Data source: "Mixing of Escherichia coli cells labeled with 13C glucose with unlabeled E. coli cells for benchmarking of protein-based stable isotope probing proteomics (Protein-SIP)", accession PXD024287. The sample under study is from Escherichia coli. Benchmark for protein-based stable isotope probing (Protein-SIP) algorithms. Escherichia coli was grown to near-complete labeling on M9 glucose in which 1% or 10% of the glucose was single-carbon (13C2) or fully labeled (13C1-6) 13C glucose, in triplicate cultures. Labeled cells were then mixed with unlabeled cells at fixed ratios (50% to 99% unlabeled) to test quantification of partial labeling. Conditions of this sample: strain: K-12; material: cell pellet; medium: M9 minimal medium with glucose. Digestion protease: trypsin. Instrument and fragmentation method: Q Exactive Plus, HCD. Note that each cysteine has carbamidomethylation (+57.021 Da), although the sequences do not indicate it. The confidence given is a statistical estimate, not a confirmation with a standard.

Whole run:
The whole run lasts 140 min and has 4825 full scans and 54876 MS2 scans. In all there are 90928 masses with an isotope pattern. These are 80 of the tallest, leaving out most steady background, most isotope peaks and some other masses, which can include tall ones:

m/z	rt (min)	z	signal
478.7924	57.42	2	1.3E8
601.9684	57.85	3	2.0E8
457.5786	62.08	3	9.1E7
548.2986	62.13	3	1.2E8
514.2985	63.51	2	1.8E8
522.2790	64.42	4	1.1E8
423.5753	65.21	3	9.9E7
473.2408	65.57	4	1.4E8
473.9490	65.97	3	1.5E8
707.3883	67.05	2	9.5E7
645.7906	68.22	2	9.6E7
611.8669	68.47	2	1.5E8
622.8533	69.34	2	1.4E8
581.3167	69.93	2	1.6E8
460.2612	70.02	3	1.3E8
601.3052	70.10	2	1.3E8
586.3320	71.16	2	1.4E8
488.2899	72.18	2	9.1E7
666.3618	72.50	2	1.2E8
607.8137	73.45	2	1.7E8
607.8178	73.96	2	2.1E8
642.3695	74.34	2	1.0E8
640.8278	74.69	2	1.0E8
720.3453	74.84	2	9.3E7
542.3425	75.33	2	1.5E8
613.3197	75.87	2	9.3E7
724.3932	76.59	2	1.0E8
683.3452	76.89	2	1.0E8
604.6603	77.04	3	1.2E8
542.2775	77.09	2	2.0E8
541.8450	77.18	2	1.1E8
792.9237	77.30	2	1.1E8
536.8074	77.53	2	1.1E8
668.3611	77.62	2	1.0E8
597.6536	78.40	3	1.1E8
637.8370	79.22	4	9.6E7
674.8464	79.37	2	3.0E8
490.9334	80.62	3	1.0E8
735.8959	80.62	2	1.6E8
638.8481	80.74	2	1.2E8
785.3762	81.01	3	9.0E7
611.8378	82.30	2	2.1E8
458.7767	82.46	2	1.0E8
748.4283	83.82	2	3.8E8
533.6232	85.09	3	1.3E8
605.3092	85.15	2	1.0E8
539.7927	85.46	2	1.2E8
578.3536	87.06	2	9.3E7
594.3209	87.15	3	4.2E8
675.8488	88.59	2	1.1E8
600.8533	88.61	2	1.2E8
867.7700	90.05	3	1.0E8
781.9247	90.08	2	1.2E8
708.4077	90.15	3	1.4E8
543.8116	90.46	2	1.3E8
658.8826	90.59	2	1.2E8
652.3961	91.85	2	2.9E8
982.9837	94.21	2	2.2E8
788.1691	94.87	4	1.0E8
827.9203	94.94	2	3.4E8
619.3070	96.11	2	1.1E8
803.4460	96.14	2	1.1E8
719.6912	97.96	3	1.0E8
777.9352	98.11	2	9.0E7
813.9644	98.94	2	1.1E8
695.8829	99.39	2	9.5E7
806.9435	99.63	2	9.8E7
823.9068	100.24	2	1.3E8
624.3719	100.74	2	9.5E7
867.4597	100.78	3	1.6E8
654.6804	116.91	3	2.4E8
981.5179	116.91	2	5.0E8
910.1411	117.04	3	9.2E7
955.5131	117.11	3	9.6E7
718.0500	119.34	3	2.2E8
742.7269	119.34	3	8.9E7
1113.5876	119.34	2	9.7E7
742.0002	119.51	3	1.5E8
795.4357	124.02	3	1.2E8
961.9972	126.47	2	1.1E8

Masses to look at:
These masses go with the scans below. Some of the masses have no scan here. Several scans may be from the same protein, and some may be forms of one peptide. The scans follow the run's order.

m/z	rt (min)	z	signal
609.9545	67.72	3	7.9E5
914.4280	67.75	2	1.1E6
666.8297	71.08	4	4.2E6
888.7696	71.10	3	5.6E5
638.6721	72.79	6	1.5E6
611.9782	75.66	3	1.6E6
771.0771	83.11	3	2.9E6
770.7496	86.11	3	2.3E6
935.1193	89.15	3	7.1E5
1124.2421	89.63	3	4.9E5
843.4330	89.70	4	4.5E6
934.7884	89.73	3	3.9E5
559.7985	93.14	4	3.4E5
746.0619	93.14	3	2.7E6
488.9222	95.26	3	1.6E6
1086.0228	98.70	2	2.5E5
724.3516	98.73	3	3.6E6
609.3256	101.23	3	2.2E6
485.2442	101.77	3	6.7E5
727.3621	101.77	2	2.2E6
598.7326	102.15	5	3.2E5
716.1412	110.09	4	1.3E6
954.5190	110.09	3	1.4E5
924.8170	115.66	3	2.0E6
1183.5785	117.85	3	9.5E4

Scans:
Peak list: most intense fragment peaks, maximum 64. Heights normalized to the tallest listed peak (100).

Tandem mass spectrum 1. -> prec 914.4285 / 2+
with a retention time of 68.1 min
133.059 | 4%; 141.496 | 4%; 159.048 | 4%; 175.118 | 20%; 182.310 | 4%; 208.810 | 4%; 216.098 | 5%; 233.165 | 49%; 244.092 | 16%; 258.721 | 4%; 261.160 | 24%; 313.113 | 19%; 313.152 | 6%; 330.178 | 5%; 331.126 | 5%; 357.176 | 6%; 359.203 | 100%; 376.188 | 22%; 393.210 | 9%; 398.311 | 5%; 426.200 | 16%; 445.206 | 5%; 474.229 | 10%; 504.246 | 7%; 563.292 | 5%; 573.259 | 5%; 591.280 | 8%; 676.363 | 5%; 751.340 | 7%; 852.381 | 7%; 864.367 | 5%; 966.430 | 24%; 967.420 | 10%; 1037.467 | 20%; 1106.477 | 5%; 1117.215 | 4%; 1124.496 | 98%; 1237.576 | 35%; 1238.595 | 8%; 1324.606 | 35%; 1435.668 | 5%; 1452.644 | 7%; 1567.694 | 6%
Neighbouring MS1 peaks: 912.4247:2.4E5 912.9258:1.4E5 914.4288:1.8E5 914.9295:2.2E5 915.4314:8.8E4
Sequence: FIDQSISANTNYDPSR
Certainty: near certain
Matched peaks:
y3 359.203
y10 1124.496
a2 233.165
y11 1237.576
y12 1324.606
b2 261.160
y8 966.430
b3 376.188
y9 1037.467
y1 175.118
DQS-H2O internal 313.113
DQ internal 244.092
y4 474.229
b5 591.280
y13 1452.644
y6 751.340
y7 852.381
b4 504.246
IDQ internal 357.176
y14 1567.694
b5-H2O 573.259
y10-H2O 1106.477
QS internal 216.098
DQS internal 331.126
y13-NH3 1435.668

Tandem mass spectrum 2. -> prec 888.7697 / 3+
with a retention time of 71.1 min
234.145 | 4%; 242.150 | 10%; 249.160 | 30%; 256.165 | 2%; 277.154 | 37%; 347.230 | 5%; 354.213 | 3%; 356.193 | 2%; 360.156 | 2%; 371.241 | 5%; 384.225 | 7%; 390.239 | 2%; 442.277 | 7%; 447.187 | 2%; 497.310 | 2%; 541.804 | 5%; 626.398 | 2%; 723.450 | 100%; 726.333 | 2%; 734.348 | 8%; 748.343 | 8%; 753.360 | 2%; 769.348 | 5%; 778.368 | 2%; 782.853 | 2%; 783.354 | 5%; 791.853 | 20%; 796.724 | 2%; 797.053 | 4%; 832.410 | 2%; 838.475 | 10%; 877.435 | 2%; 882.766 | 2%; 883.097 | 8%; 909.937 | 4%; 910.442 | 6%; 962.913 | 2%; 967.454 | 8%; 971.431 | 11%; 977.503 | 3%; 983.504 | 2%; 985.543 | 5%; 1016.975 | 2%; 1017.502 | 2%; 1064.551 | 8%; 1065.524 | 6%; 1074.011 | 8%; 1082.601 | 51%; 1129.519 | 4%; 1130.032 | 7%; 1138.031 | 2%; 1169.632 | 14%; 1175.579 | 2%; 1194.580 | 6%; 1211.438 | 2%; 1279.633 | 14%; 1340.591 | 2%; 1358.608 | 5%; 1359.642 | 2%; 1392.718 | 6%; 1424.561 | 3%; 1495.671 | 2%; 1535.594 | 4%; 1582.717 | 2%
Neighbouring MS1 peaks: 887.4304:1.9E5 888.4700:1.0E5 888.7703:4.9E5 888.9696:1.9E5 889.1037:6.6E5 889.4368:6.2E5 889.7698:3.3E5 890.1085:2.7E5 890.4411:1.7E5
Sequence: IYIQNVDHCNTHSPFDPAIAPVR
Certainty: near certain
Matched peaks:
y7 723.450
y10 1082.601
b2 277.154
a2 249.160
b13 2+ 791.853
y11 1169.632
b16 2+ 971.431
IQ internal 242.150
y8 838.475
y19 2+ 1074.011
b12 2+ 748.343
precursor-NH3 3+ 883.097
y17 2+ 967.454
y4 442.277
y21 2+ 1194.580
y16 2+ iso1 910.442
y3 371.241
y10 2+ 541.804
b13-NH3 2+ 783.354
y9 985.543
b11 1358.608
y20-NH3 2+ 1129.519
y21 3+ iso1 797.053
y16 2+ 909.937
y3-NH3 354.213
precursor-H2O 3+ 882.766
y20 2+ 1138.031
b3 390.239
b16-NH3 2+ 962.913
y21 3+ 796.724
b12 1495.671
b8 983.504
b13 1582.717
y15-H2O 2+ 832.410
PFD internal 360.156
b11-H2O 1340.591
b13-H2O 2+ 782.853
SPFD internal 447.187
IQN internal 356.193
y6 626.398
y18 2+ 1016.975
Further peaks fit a co-eluting peptide: AALQISQSGQTCALLSK (2+), giving y2 234.145, b3 256.165, y3 347.230, b4 384.225, b5 497.310, y9 977.503, y12 1279.633, y13 1392.718

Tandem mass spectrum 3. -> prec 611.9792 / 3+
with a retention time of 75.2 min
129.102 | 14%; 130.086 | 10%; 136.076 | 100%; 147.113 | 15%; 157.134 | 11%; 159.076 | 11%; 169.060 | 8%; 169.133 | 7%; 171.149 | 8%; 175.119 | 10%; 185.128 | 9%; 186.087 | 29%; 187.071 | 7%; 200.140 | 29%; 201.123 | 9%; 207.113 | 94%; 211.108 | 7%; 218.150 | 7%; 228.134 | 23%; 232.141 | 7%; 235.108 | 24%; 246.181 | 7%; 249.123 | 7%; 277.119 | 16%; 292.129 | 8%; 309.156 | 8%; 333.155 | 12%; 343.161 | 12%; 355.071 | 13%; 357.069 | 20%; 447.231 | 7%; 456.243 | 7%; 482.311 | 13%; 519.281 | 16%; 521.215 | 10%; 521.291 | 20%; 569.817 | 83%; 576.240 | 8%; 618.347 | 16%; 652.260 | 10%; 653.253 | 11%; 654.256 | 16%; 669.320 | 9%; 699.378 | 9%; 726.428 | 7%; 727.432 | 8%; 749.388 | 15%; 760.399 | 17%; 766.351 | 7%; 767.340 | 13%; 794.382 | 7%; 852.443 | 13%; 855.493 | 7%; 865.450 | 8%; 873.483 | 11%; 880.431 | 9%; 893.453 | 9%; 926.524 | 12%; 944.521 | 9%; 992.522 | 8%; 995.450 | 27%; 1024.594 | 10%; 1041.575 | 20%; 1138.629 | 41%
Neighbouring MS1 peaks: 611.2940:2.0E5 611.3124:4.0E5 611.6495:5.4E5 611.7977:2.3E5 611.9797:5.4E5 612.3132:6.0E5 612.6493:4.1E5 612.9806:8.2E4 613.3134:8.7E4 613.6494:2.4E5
Sequence: AYGQFEPPALYDHVVK
Certainty: near certain
Matched peaks:
Imm-Y 136.076
a2 207.113
y10 2+ 569.817
y10 1138.629
GQ internal 186.087
b2 235.108
y9 1041.575
y9 2+ 521.291
y6 760.399
FE internal 277.119
y1 147.113
y1-H2O 129.102
y4 482.311
GQF internal 333.155
AL-CO internal 157.134
y7 873.483
y1-NH3 130.086
AL internal 185.128
y8 944.521
b3 292.129
y2 246.181
FE-CO internal 249.123

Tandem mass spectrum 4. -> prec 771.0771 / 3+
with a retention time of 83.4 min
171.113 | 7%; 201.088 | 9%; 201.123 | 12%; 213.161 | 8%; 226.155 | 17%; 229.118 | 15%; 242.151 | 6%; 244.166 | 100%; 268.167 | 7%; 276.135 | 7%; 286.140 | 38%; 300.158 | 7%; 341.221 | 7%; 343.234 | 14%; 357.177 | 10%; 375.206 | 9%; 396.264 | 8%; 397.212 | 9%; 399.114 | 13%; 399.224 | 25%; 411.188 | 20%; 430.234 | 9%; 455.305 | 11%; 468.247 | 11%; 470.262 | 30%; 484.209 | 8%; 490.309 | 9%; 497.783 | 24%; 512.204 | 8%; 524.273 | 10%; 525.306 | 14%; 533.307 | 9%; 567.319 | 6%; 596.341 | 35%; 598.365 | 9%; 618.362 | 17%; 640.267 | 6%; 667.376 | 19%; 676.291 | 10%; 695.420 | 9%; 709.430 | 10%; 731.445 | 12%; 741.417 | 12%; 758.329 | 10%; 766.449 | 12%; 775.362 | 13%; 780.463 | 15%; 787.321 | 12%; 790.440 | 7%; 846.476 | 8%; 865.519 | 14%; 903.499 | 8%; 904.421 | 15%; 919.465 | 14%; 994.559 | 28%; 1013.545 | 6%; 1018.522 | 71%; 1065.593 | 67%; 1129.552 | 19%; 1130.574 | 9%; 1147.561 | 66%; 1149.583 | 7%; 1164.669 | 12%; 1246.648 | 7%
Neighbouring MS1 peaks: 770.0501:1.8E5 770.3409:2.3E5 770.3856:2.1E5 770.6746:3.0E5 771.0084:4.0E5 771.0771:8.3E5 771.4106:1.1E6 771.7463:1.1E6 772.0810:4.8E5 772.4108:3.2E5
Sequence: ADVLAKPAVEAVEN(+0.98)GDIQFVPK
Certainty: near certain
Matched peaks:
y2 244.166
y9 1018.522
b11 1065.593
y10 1147.561
b3 286.140
b5 470.262
b10 994.559
b4 399.224
b10 2+ 497.783
y10-H2O 1129.552
y5 618.362
y2-H2O 226.155
VE internal 229.118
y3 343.234
b9 865.519
b8 766.449
b12 1164.669
VE-CO internal 201.123
y6 731.445
PAVEA internal 468.247
DIQ internal 357.177
y4 490.309
QFV internal 375.206
b11 2+ 533.307
b7 695.420
EA internal 201.088
b6 598.365
PAVE internal 397.212
KPAV internal 396.264
y7 846.476
y8 903.499
VL internal 213.161
AV internal 171.113
y11 1246.648
QF internal 276.135
PAV internal 268.167
AVE internal 300.158
y19 2+ 1013.545
IQ internal 242.151
PAVEAV internal 567.319

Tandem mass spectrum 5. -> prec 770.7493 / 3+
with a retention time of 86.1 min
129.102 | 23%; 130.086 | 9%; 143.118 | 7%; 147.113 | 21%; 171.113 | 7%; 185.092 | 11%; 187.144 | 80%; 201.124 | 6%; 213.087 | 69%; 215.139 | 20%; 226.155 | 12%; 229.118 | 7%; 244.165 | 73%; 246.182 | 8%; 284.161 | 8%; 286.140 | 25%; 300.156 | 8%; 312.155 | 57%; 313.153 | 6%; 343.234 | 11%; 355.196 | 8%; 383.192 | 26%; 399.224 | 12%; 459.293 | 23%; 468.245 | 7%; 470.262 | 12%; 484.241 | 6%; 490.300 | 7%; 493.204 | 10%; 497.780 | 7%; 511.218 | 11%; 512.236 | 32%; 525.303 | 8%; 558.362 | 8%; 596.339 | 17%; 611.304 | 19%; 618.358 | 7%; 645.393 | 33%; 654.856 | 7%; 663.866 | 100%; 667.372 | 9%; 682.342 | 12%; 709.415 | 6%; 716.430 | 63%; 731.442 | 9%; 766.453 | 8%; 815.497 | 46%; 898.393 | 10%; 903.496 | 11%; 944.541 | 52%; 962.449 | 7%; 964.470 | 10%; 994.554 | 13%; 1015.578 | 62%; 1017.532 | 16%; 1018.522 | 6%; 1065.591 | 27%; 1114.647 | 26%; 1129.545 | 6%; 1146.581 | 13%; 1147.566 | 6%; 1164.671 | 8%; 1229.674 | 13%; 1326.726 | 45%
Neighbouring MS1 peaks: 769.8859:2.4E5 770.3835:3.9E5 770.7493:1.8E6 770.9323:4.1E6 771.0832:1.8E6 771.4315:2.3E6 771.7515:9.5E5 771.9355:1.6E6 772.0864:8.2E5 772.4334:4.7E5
Compared with scan 4, the neutral mass is about 0.98 Da lighter. The peaks in common include that scan's b11, b12, y2, y3, y4, y5, y6 and y8. Moved by the same mass: that scan's y9 to 1017.532, y10 to 1146.581.
Sequence: ADVLAKPAVEAVENGDIQFVPK
Certainty: near certain
Matched peaks:
y2 244.165
b11 1065.591
b3 286.140
y1-H2O 129.102
y1 147.113
y9 1017.532
y10 1146.581
b10 994.554
b5 470.262
b4 399.224
y2-H2O 226.155
y3 343.234
y8 903.496
y1-NH3 130.086
y6 731.442
b12 1164.671
AVE internal 300.156
b8 766.453
b10 2+ 497.780
y4 490.300
y5 618.358
PAVEA internal 468.245
y10-NH3 1129.545
Further peaks fit a co-eluting peptide: TIPDVAEVASVGGVVK (2+), giving b2 215.139, y2 246.182, y5 459.293, y6 558.362, y7 645.393, y8 716.430, y9 815.497, y10 944.541, y11 1015.578, y12 1114.647, y13 1229.674, y14 1326.726

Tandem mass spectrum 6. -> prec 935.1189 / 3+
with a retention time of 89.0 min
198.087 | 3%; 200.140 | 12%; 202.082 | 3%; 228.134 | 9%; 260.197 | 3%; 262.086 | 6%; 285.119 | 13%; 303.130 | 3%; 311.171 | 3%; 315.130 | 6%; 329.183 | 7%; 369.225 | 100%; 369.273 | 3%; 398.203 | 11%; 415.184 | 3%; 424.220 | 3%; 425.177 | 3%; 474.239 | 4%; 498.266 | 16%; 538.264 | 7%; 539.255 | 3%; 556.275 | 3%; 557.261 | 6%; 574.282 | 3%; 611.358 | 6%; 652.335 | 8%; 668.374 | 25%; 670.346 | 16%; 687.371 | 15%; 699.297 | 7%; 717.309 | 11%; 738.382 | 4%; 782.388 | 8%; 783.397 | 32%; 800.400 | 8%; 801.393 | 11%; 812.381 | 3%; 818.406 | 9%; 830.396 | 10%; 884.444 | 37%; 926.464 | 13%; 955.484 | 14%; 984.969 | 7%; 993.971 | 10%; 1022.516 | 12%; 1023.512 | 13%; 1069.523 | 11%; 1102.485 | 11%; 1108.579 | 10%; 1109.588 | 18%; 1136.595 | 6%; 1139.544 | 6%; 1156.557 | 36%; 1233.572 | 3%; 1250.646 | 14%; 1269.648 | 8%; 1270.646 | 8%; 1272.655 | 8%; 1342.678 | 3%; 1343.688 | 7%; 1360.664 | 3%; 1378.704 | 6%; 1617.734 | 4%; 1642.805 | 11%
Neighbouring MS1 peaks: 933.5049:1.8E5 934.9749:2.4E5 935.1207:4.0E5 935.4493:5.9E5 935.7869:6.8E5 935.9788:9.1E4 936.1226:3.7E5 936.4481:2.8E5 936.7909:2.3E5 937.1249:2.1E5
Sequence: NSTLSALMPSETSSQISNATN(+0.98)GIEPPR
Certainty: near certain
Matched peaks:
y3 369.225
y8 884.444
y11 1156.557
y7 783.397
y6 668.374
y4 498.266
b7-NH3 670.346
b7 687.371
y9 955.484
b3-H2O 285.119
b4-H2O 398.203
y10 1069.523
b8 818.406
y12 iso1 1270.646
y12 1269.648
b8-H2O 800.400
SQI internal 329.183
y19-NH3 2+ 984.969
b6-NH3 557.261
y5 611.358
y11-NH3 1139.544
PSET internal 415.184
b2 202.082
SQI-H2O internal 311.171
b6 574.282
b6-H2O 556.275
b3 303.130

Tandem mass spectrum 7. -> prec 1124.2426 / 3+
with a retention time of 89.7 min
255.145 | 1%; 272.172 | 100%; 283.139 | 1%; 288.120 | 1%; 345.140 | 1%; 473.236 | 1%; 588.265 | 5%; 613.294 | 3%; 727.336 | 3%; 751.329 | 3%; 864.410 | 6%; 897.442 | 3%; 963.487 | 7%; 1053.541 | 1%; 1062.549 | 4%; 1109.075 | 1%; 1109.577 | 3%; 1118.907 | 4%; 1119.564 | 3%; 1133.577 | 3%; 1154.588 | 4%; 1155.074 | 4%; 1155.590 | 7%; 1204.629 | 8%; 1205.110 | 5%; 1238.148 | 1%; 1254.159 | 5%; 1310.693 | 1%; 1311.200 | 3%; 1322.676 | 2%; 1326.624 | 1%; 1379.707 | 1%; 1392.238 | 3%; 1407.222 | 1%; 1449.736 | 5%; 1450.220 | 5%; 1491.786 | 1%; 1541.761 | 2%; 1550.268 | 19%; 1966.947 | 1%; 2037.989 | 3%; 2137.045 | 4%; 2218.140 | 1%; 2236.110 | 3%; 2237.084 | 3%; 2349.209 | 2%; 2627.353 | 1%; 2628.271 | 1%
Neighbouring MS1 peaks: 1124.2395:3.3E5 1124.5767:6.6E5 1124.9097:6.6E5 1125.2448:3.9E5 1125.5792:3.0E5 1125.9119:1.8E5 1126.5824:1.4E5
Sequence: TADGKDYLVVATTRPETLLGDTGVAVNPEDPR
Certainty: near certain
Matched peaks:
y2 272.172
b30 2+ 1550.268
y23 2+ 1204.629
b9 963.487
b8 864.410
y24 2+ 1254.159
y27 2+ 1449.736
b6 588.265
y22 2+ 1155.074
b10 1062.549
y11 1154.588
y21 2+ 1119.564
b7 751.329
y26 2+ 1392.238
y6 727.336
y25 2+ iso1 1311.200
y8 897.442
b11 1133.577
y5 613.294
b30-NH3 2+ 1541.761
b26 2+ 1322.676
b14 1491.786
b5 473.236
b21 2+ 1109.075
y2-NH3 255.145
b26-NH3 2627.353
y25 2+ 1310.693
y13 1326.624
y10 1053.541
b4 345.140
b3 288.120
b27 2+ 1379.707

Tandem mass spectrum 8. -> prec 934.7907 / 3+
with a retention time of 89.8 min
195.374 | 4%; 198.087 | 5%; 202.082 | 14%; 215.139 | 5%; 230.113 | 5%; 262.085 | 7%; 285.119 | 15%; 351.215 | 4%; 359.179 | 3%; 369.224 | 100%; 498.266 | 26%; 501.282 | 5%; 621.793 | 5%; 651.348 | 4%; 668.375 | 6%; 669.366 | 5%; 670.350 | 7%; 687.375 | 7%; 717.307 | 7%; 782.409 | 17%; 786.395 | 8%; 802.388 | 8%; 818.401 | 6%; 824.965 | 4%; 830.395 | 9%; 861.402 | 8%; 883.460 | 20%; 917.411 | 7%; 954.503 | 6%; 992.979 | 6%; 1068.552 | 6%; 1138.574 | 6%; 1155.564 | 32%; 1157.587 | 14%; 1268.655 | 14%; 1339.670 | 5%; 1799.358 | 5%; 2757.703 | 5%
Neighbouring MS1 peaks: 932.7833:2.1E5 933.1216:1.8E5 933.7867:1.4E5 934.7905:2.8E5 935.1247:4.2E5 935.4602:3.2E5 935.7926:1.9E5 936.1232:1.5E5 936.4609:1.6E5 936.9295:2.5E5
Compared with scan 6, the neutral mass is about 0.98 Da lighter. Recurring here: scan 6's b2, b7, b8, y3, y4 and y6. Shifted by that mass: that scan's y7 to 782.409, y8 to 883.460, y9 to 954.503, y10 to 1068.552, y11 to 1155.564.
Sequence: NSTLSALMPSETSSQISNATNGIEPPR
Certainty: very likely
Matched peaks:
y3 369.224
y11 1155.564
y4 498.266
y8 883.460
y7 782.409
b3-H2O 285.119
y12 1268.655
b2 202.082
b7 687.375
b7-NH3 670.350
y9 954.503
y19 2+ 992.979
b8 818.401
y10 1068.552
y6 668.375
b7-H2O 669.366
TL internal 215.139
y6-NH3 651.348
y3-H2O 351.215

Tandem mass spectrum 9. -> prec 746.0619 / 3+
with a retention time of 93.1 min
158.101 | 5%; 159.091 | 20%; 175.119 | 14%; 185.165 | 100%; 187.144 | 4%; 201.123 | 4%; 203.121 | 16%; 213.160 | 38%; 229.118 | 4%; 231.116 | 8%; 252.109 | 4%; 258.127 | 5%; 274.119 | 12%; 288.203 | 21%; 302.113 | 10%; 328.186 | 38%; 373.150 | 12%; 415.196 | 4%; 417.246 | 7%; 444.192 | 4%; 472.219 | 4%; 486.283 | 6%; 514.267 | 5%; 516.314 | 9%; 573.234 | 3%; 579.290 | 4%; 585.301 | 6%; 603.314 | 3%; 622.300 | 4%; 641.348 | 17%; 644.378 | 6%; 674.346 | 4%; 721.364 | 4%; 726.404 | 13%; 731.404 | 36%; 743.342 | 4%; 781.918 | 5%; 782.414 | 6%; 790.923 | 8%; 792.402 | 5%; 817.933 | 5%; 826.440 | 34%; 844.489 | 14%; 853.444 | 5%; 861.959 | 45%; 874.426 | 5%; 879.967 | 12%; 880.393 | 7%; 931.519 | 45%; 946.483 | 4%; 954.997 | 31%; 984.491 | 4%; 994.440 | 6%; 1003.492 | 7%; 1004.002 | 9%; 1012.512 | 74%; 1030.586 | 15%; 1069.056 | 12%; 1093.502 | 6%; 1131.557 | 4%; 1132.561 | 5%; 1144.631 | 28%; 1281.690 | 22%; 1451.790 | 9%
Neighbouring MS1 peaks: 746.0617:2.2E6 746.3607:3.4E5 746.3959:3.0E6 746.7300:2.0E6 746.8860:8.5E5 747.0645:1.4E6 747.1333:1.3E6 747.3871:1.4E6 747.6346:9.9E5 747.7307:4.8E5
Sequence: VLDWAAEGLHNVSISQVELR
Certainty: near certain
Matched peaks:
a2 185.165
y18 2+ 1012.512
y8 931.519
y16 2+ 861.959
b3 328.186
b2 213.160
y6 731.404
y15 2+ 826.440
y17 2+ 954.997
y10 1144.631
y11 1281.690
y2 288.203
Imm-W 159.091
y11 2+ 641.348
y9 1030.586
y1 175.119
y7 844.489
y13 2+ 726.404
y19 2+ 1069.056
DW-CO internal 274.119
DWA internal 373.150
DW internal 302.113
y18-NH3 2+ 1004.002
y4 516.314
y13 1451.790
y14 2+ 790.923
y3 417.246
y5 644.378
b5 585.301
y14-NH3 2+ 782.414
b4 514.267
y14-H2O 2+ 781.918
y15-NH3 2+ 817.933
y16-NH3 2+ 853.444
SI internal 201.123
LD internal 229.118
LDW internal 415.196
y17-NH3 2+ 946.483
HN internal 252.109

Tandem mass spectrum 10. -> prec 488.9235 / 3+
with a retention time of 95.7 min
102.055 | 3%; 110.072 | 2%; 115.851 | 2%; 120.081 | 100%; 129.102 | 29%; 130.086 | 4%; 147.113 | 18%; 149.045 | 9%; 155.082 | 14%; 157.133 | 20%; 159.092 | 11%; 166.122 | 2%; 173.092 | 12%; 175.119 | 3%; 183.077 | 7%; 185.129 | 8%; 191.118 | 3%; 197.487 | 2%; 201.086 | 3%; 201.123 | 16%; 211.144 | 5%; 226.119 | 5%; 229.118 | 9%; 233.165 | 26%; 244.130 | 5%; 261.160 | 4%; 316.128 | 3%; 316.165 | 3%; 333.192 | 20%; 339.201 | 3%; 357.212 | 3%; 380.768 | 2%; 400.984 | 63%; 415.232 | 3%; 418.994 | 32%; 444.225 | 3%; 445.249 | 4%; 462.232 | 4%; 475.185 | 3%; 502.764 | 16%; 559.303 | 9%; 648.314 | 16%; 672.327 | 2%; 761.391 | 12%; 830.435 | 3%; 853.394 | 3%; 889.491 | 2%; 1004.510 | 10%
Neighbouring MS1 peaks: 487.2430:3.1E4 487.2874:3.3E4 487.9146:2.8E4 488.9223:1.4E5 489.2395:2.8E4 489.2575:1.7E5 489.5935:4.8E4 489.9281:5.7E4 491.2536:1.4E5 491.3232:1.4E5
Sequence: EAFIDKIWEWK
Certainty: near certain
Matched peaks:
Imm-F 120.081
y1-H2O 129.102
FI-CO internal 233.165
y2 333.192
y1 147.113
ID-CO internal 201.123
y4 648.314
y7 2+ 502.764
a2 173.092
y5 761.391
Imm-W 159.092
y7 1004.510
y8 2+ 559.303
ID internal 229.118
b2-H2O 183.077
DK internal 244.130
y1-NH3 130.086
FI internal 261.160
y6 2+ 445.249
y3 462.232
y3-H2O 444.225
WE internal 316.128
IDK internal 357.212
y2-NH3 316.165
b2 201.086
a1 102.055
y6 889.491

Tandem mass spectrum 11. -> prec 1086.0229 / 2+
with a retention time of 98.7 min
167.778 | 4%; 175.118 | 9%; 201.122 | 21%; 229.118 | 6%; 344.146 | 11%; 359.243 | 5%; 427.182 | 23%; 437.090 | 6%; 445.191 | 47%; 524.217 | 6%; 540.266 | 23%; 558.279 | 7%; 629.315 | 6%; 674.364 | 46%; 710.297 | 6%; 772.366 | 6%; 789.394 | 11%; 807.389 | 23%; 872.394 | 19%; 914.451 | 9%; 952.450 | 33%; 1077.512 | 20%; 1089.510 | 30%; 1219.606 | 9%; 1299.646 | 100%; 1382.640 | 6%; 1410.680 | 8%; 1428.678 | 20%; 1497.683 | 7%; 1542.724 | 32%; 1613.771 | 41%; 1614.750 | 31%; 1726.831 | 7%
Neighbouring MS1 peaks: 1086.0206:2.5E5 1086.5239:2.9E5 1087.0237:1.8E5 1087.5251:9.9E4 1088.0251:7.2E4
Sequence: DLDTIANEPLHYDWEALR
Certainty: near certain
Matched peaks:
y10 1299.646
b4 445.191
y5 674.364
y13 1613.771
y7 952.450
y12 1542.724
y8 1089.510
b5-H2O 540.266
b4-H2O 427.182
y13 2+ 807.389
a2 201.122
precursor-NH3 2+ 1077.512
y11 1428.678
b8 872.394
b3 344.146
y6 789.394
y15 2+ 914.451
y1 175.118
b11 1219.606
y11-H2O 1410.680
b13 1497.683
y14 1726.831
b5 558.279
b12 1382.640
y6-NH3 772.366
b2 229.118
b6 629.315
y3 359.243

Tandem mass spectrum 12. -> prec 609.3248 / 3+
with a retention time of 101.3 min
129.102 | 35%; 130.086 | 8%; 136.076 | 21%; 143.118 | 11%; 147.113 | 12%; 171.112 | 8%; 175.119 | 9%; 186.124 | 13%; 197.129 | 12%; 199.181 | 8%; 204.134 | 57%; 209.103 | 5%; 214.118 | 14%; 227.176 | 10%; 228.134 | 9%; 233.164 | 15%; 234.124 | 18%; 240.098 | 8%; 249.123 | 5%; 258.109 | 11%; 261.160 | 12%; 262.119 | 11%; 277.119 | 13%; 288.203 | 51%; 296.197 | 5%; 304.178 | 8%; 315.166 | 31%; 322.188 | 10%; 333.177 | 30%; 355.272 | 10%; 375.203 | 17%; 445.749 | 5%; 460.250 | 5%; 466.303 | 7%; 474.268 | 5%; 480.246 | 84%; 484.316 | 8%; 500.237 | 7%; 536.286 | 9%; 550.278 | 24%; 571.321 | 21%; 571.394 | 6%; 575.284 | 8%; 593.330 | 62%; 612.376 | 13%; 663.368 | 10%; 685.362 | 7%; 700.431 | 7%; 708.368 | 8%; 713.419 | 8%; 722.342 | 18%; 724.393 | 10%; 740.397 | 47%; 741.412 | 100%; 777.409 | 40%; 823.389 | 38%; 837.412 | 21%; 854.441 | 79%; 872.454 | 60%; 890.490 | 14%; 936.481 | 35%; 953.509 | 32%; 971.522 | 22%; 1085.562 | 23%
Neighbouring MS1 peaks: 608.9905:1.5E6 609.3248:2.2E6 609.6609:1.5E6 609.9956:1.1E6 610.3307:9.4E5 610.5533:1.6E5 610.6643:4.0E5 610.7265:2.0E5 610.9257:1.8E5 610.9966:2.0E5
Sequence: HALPMINILTFDGDIR
Certainty: near certain
Matched peaks:
y2 288.203
b7 777.409
y7 823.389
y8 936.481
b5 550.278
y6 722.342
b8 890.490
b6 663.368
b3 322.188
y1 175.119
y5 575.284
b3-H2O 304.178
b2 209.103
y4 460.250
b8 2+ 445.749
Further peaks fit a co-eluting peptide: KLLEQEMVNFLFEGK (3+), giving y1 147.113, y2 204.134, y3 333.177, b3 355.272, y4 480.246, b4 484.316, y5 593.330, b5 612.376, y6 740.397, b6 741.412, y7 854.441, b7 872.454, y8 953.509, b8 971.522, b9 1085.562

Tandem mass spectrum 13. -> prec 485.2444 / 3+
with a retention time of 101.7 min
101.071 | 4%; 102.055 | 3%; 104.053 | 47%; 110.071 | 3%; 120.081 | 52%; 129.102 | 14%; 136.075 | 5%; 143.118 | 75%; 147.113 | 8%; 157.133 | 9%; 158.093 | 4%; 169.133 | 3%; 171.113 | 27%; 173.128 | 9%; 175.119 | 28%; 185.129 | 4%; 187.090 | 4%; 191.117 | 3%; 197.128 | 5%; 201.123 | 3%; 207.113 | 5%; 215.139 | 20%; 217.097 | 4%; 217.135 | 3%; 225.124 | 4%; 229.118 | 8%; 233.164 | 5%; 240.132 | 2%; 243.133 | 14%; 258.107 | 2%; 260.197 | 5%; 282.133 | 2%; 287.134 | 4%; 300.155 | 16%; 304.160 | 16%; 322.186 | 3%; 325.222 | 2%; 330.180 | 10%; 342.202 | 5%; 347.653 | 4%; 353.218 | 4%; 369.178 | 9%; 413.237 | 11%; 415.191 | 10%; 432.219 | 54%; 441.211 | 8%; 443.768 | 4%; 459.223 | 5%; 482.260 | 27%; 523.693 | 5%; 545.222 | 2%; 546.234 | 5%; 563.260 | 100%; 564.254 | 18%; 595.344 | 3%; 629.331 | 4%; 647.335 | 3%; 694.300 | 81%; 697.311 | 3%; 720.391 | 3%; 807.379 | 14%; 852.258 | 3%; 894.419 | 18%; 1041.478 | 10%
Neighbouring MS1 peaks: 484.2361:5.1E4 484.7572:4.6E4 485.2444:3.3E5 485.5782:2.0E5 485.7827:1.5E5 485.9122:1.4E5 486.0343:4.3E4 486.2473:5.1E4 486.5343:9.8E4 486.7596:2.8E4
Sequence: AVELFSLMMQER
Certainty: near certain
Matched peaks:
y4 563.260
y5 694.300
a2 143.118
y3 432.219
Imm-F 120.081
Imm-M 104.053
y1 175.119
b2 171.113
EL-CO internal 215.139
y7 894.419
b3 300.155
y2 304.160
y6 807.379
EL internal 243.133
b4 413.237
y8 1041.478
y3-NH3 415.191
SL-CO internal 173.128
VE internal 229.118
VEL internal 342.202
y4-NH3 546.234
y5 2+ 347.653
y2-NH3 287.134
b6-H2O 629.331
y1-NH3 158.093
EL-H2O internal 225.124
Imm-Q 101.071
b6 647.335
SL internal 201.123
Imm-E 102.055
y4 2+ 282.133
QE internal 258.107

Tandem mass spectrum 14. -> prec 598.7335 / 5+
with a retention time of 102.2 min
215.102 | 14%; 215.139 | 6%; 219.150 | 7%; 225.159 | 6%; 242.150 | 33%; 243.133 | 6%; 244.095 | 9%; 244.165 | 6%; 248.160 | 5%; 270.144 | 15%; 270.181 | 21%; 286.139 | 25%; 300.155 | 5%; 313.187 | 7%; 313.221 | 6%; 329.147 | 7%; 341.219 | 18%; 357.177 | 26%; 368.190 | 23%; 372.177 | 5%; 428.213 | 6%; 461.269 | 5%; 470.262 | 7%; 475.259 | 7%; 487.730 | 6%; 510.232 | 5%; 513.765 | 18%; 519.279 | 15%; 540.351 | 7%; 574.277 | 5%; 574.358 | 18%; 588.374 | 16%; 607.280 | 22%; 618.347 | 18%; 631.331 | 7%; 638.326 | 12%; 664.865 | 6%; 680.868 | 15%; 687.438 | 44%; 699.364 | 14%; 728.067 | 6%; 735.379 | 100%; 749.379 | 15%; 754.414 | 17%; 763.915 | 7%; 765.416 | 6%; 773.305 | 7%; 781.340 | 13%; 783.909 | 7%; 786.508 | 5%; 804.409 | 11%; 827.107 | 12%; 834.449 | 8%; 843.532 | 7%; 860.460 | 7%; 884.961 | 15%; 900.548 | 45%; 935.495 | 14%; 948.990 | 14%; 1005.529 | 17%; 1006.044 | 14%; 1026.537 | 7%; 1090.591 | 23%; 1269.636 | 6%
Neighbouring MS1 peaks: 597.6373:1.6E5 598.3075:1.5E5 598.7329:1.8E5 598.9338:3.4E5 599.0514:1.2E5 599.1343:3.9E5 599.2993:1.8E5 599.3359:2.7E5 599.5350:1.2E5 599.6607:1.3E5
Sequence: no peptide assigned

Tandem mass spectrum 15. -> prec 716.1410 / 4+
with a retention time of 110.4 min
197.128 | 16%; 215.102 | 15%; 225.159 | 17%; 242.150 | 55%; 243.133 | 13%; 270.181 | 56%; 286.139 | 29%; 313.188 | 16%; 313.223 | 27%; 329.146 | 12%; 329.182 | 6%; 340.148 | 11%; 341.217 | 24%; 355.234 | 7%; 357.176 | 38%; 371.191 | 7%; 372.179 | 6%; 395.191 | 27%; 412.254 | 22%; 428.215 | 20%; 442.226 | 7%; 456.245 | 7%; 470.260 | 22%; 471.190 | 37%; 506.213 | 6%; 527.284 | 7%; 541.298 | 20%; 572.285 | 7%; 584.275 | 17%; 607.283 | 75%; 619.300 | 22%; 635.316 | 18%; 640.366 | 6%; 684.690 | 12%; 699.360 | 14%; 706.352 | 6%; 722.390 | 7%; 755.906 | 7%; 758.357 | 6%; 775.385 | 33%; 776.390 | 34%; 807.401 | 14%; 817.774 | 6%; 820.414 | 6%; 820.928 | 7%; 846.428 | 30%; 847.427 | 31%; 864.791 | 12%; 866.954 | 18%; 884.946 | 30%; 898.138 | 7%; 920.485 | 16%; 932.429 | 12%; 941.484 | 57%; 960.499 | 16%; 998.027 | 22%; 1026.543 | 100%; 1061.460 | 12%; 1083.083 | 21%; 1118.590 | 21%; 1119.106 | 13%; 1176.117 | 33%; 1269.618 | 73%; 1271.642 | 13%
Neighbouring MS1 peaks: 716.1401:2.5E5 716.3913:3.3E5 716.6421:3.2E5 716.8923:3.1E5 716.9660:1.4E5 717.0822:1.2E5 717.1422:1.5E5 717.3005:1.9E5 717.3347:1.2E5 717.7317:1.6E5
Sequence: AVVAAVDALGLLEEIKPHDLTVPYGDR
Certainty: near certain
Matched peaks:
y18 2+ 1026.543
y5 607.283
y11 1269.618
y16 2+ 941.484
b3 270.181
VAA internal 242.150
AAVD internal 357.176
y21 2+ 1176.117
y15 2+ 884.946
AVD internal 286.139
y7-H2O 2+ 395.191
a4 313.223
b4 341.217
y17 2+ 998.027
b5 412.254
y20 2+ 1118.590
y19 2+ 1083.083
y11 2+ 635.316
y8 920.485
VP internal 197.128
VD internal 215.102
y12 2+ 699.360
y7 807.401
LE internal 243.133
y18 3+ 684.690
y24 3+ 864.791
y19 3+ 722.390
y13 2+ 755.906
ALGL internal 355.234
y6 706.352
y14 2+ 820.414

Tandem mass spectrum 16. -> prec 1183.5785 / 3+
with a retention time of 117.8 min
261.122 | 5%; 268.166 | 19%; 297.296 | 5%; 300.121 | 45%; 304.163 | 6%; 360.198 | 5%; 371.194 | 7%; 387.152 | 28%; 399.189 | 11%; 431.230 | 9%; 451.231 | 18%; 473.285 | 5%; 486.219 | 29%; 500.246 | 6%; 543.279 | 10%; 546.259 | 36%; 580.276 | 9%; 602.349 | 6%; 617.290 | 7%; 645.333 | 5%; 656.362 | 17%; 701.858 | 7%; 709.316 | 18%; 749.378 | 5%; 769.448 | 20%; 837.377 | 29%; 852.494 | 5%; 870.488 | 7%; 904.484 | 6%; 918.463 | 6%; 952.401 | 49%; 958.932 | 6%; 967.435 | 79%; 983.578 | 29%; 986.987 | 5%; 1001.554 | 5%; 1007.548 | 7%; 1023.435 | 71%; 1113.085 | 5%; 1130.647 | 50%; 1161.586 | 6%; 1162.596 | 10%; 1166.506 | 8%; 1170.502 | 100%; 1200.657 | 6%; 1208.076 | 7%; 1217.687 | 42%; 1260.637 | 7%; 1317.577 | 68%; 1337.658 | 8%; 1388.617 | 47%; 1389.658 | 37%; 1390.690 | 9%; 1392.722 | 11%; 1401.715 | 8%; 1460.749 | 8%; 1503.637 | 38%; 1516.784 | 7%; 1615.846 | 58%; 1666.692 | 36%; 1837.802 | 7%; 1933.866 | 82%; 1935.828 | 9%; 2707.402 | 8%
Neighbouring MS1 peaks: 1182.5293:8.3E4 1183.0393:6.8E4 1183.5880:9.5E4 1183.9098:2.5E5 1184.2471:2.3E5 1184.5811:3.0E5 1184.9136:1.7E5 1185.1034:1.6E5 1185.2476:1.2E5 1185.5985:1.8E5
Sequence: LLKGEDITLFSPSDVPGLYDAFFADQEEFER
Certainty: near certain
Matched peaks:
y9 1170.502
y16 1933.866
y16 2+ 967.435
y8 1023.435
y10 1317.577
b15 1615.846
b10 1130.647
y7 952.401
y11 1388.617
PSD internal 300.121
b11 1217.687
y12 1503.637
PGLYD internal 546.259
y13 1666.692
y6 837.377
b9 983.578
QEE internal 387.152
b7 769.448
PGL internal 268.166
y5 709.316
y3 451.231
b6 656.362
PSDV internal 399.189
PGLY internal 431.230
y4 580.276
y20 2+ 1166.506
b8 870.488
b14 1516.784
PGLYDA internal 617.290
y2 304.163
b11-NH3 1200.657
y16-NH3 2+ 958.932
b8-H2O 852.494

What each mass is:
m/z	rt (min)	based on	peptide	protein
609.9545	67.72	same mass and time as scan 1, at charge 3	FIDQSISANTNYDPSR	nrdA
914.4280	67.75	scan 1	FIDQSISANTNYDPSR	nrdA
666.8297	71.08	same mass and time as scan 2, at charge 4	IYIQNVDHCNTHSPFDPAIAPVR	nrdA
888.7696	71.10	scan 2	IYIQNVDHCNTHSPFDPAIAPVR	nrdA
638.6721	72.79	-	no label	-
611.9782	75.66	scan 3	AYGQFEPPALYDHVVK	nrdA
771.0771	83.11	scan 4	ADVLAKPAVEAVEN(+0.98)GDIQFVPK	valS
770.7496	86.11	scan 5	ADVLAKPAVEAVENGDIQFVPK	valS
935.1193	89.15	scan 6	NSTLSALMPSETSSQISNATN(+0.98)GIEPPR	nrdA
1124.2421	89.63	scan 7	TADGKDYLVVATTRPETLLGDTGVAVNPEDPR	valS
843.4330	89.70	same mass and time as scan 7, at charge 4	TADGKDYLVVATTRPETLLGDTGVAVNPEDPR	valS
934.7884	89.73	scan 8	NSTLSALMPSETSSQISNATNGIEPPR	nrdA
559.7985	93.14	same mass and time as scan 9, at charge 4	VLDWAAEGLHNVSISQVELR	nrdA
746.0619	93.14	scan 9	VLDWAAEGLHNVSISQVELR	nrdA
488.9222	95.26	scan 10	EAFIDKIWEWK	valS
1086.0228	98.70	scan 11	DLDTIANEPLHYDWEALR	nrdA
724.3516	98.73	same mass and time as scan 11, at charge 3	DLDTIANEPLHYDWEALR	nrdA
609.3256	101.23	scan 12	HALPMINILTFDGDIR	valS
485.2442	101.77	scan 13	AVELFSLMMQER	nrdA
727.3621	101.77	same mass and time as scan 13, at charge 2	AVELFSLMMQER	nrdA
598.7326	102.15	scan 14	no label	-
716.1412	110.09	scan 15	AVVAAVDALGLLEEIKPHDLTVPYGDR	valS
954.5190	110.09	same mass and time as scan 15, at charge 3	AVVAAVDALGLLEEIKPHDLTVPYGDR	valS
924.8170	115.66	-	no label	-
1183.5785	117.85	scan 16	LLKGEDITLFSPSDVPGLYDAFFADQEEFER	nrdA

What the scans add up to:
- Scans 1, 2, 3, 6, 8, 9, 11, 13 and 16: 8 peptides of Ribonucleoside-diphosphate reductase 1 subunit alpha (nrdA, P00452). These scans cover residues 25-44, 93-108, 347-377, 395-406, 412-434, 586-603, 613-639 and 688-703 of its 761 residues.
- Scans 4, 5, 7, 10, 12 and 15: 5 peptides of Valine--tRNA ligase (valS, Q8XCB3). These scans cover residues 108-118, 210-241, 293-308, 343-369 and 386-407 of its 951 residues.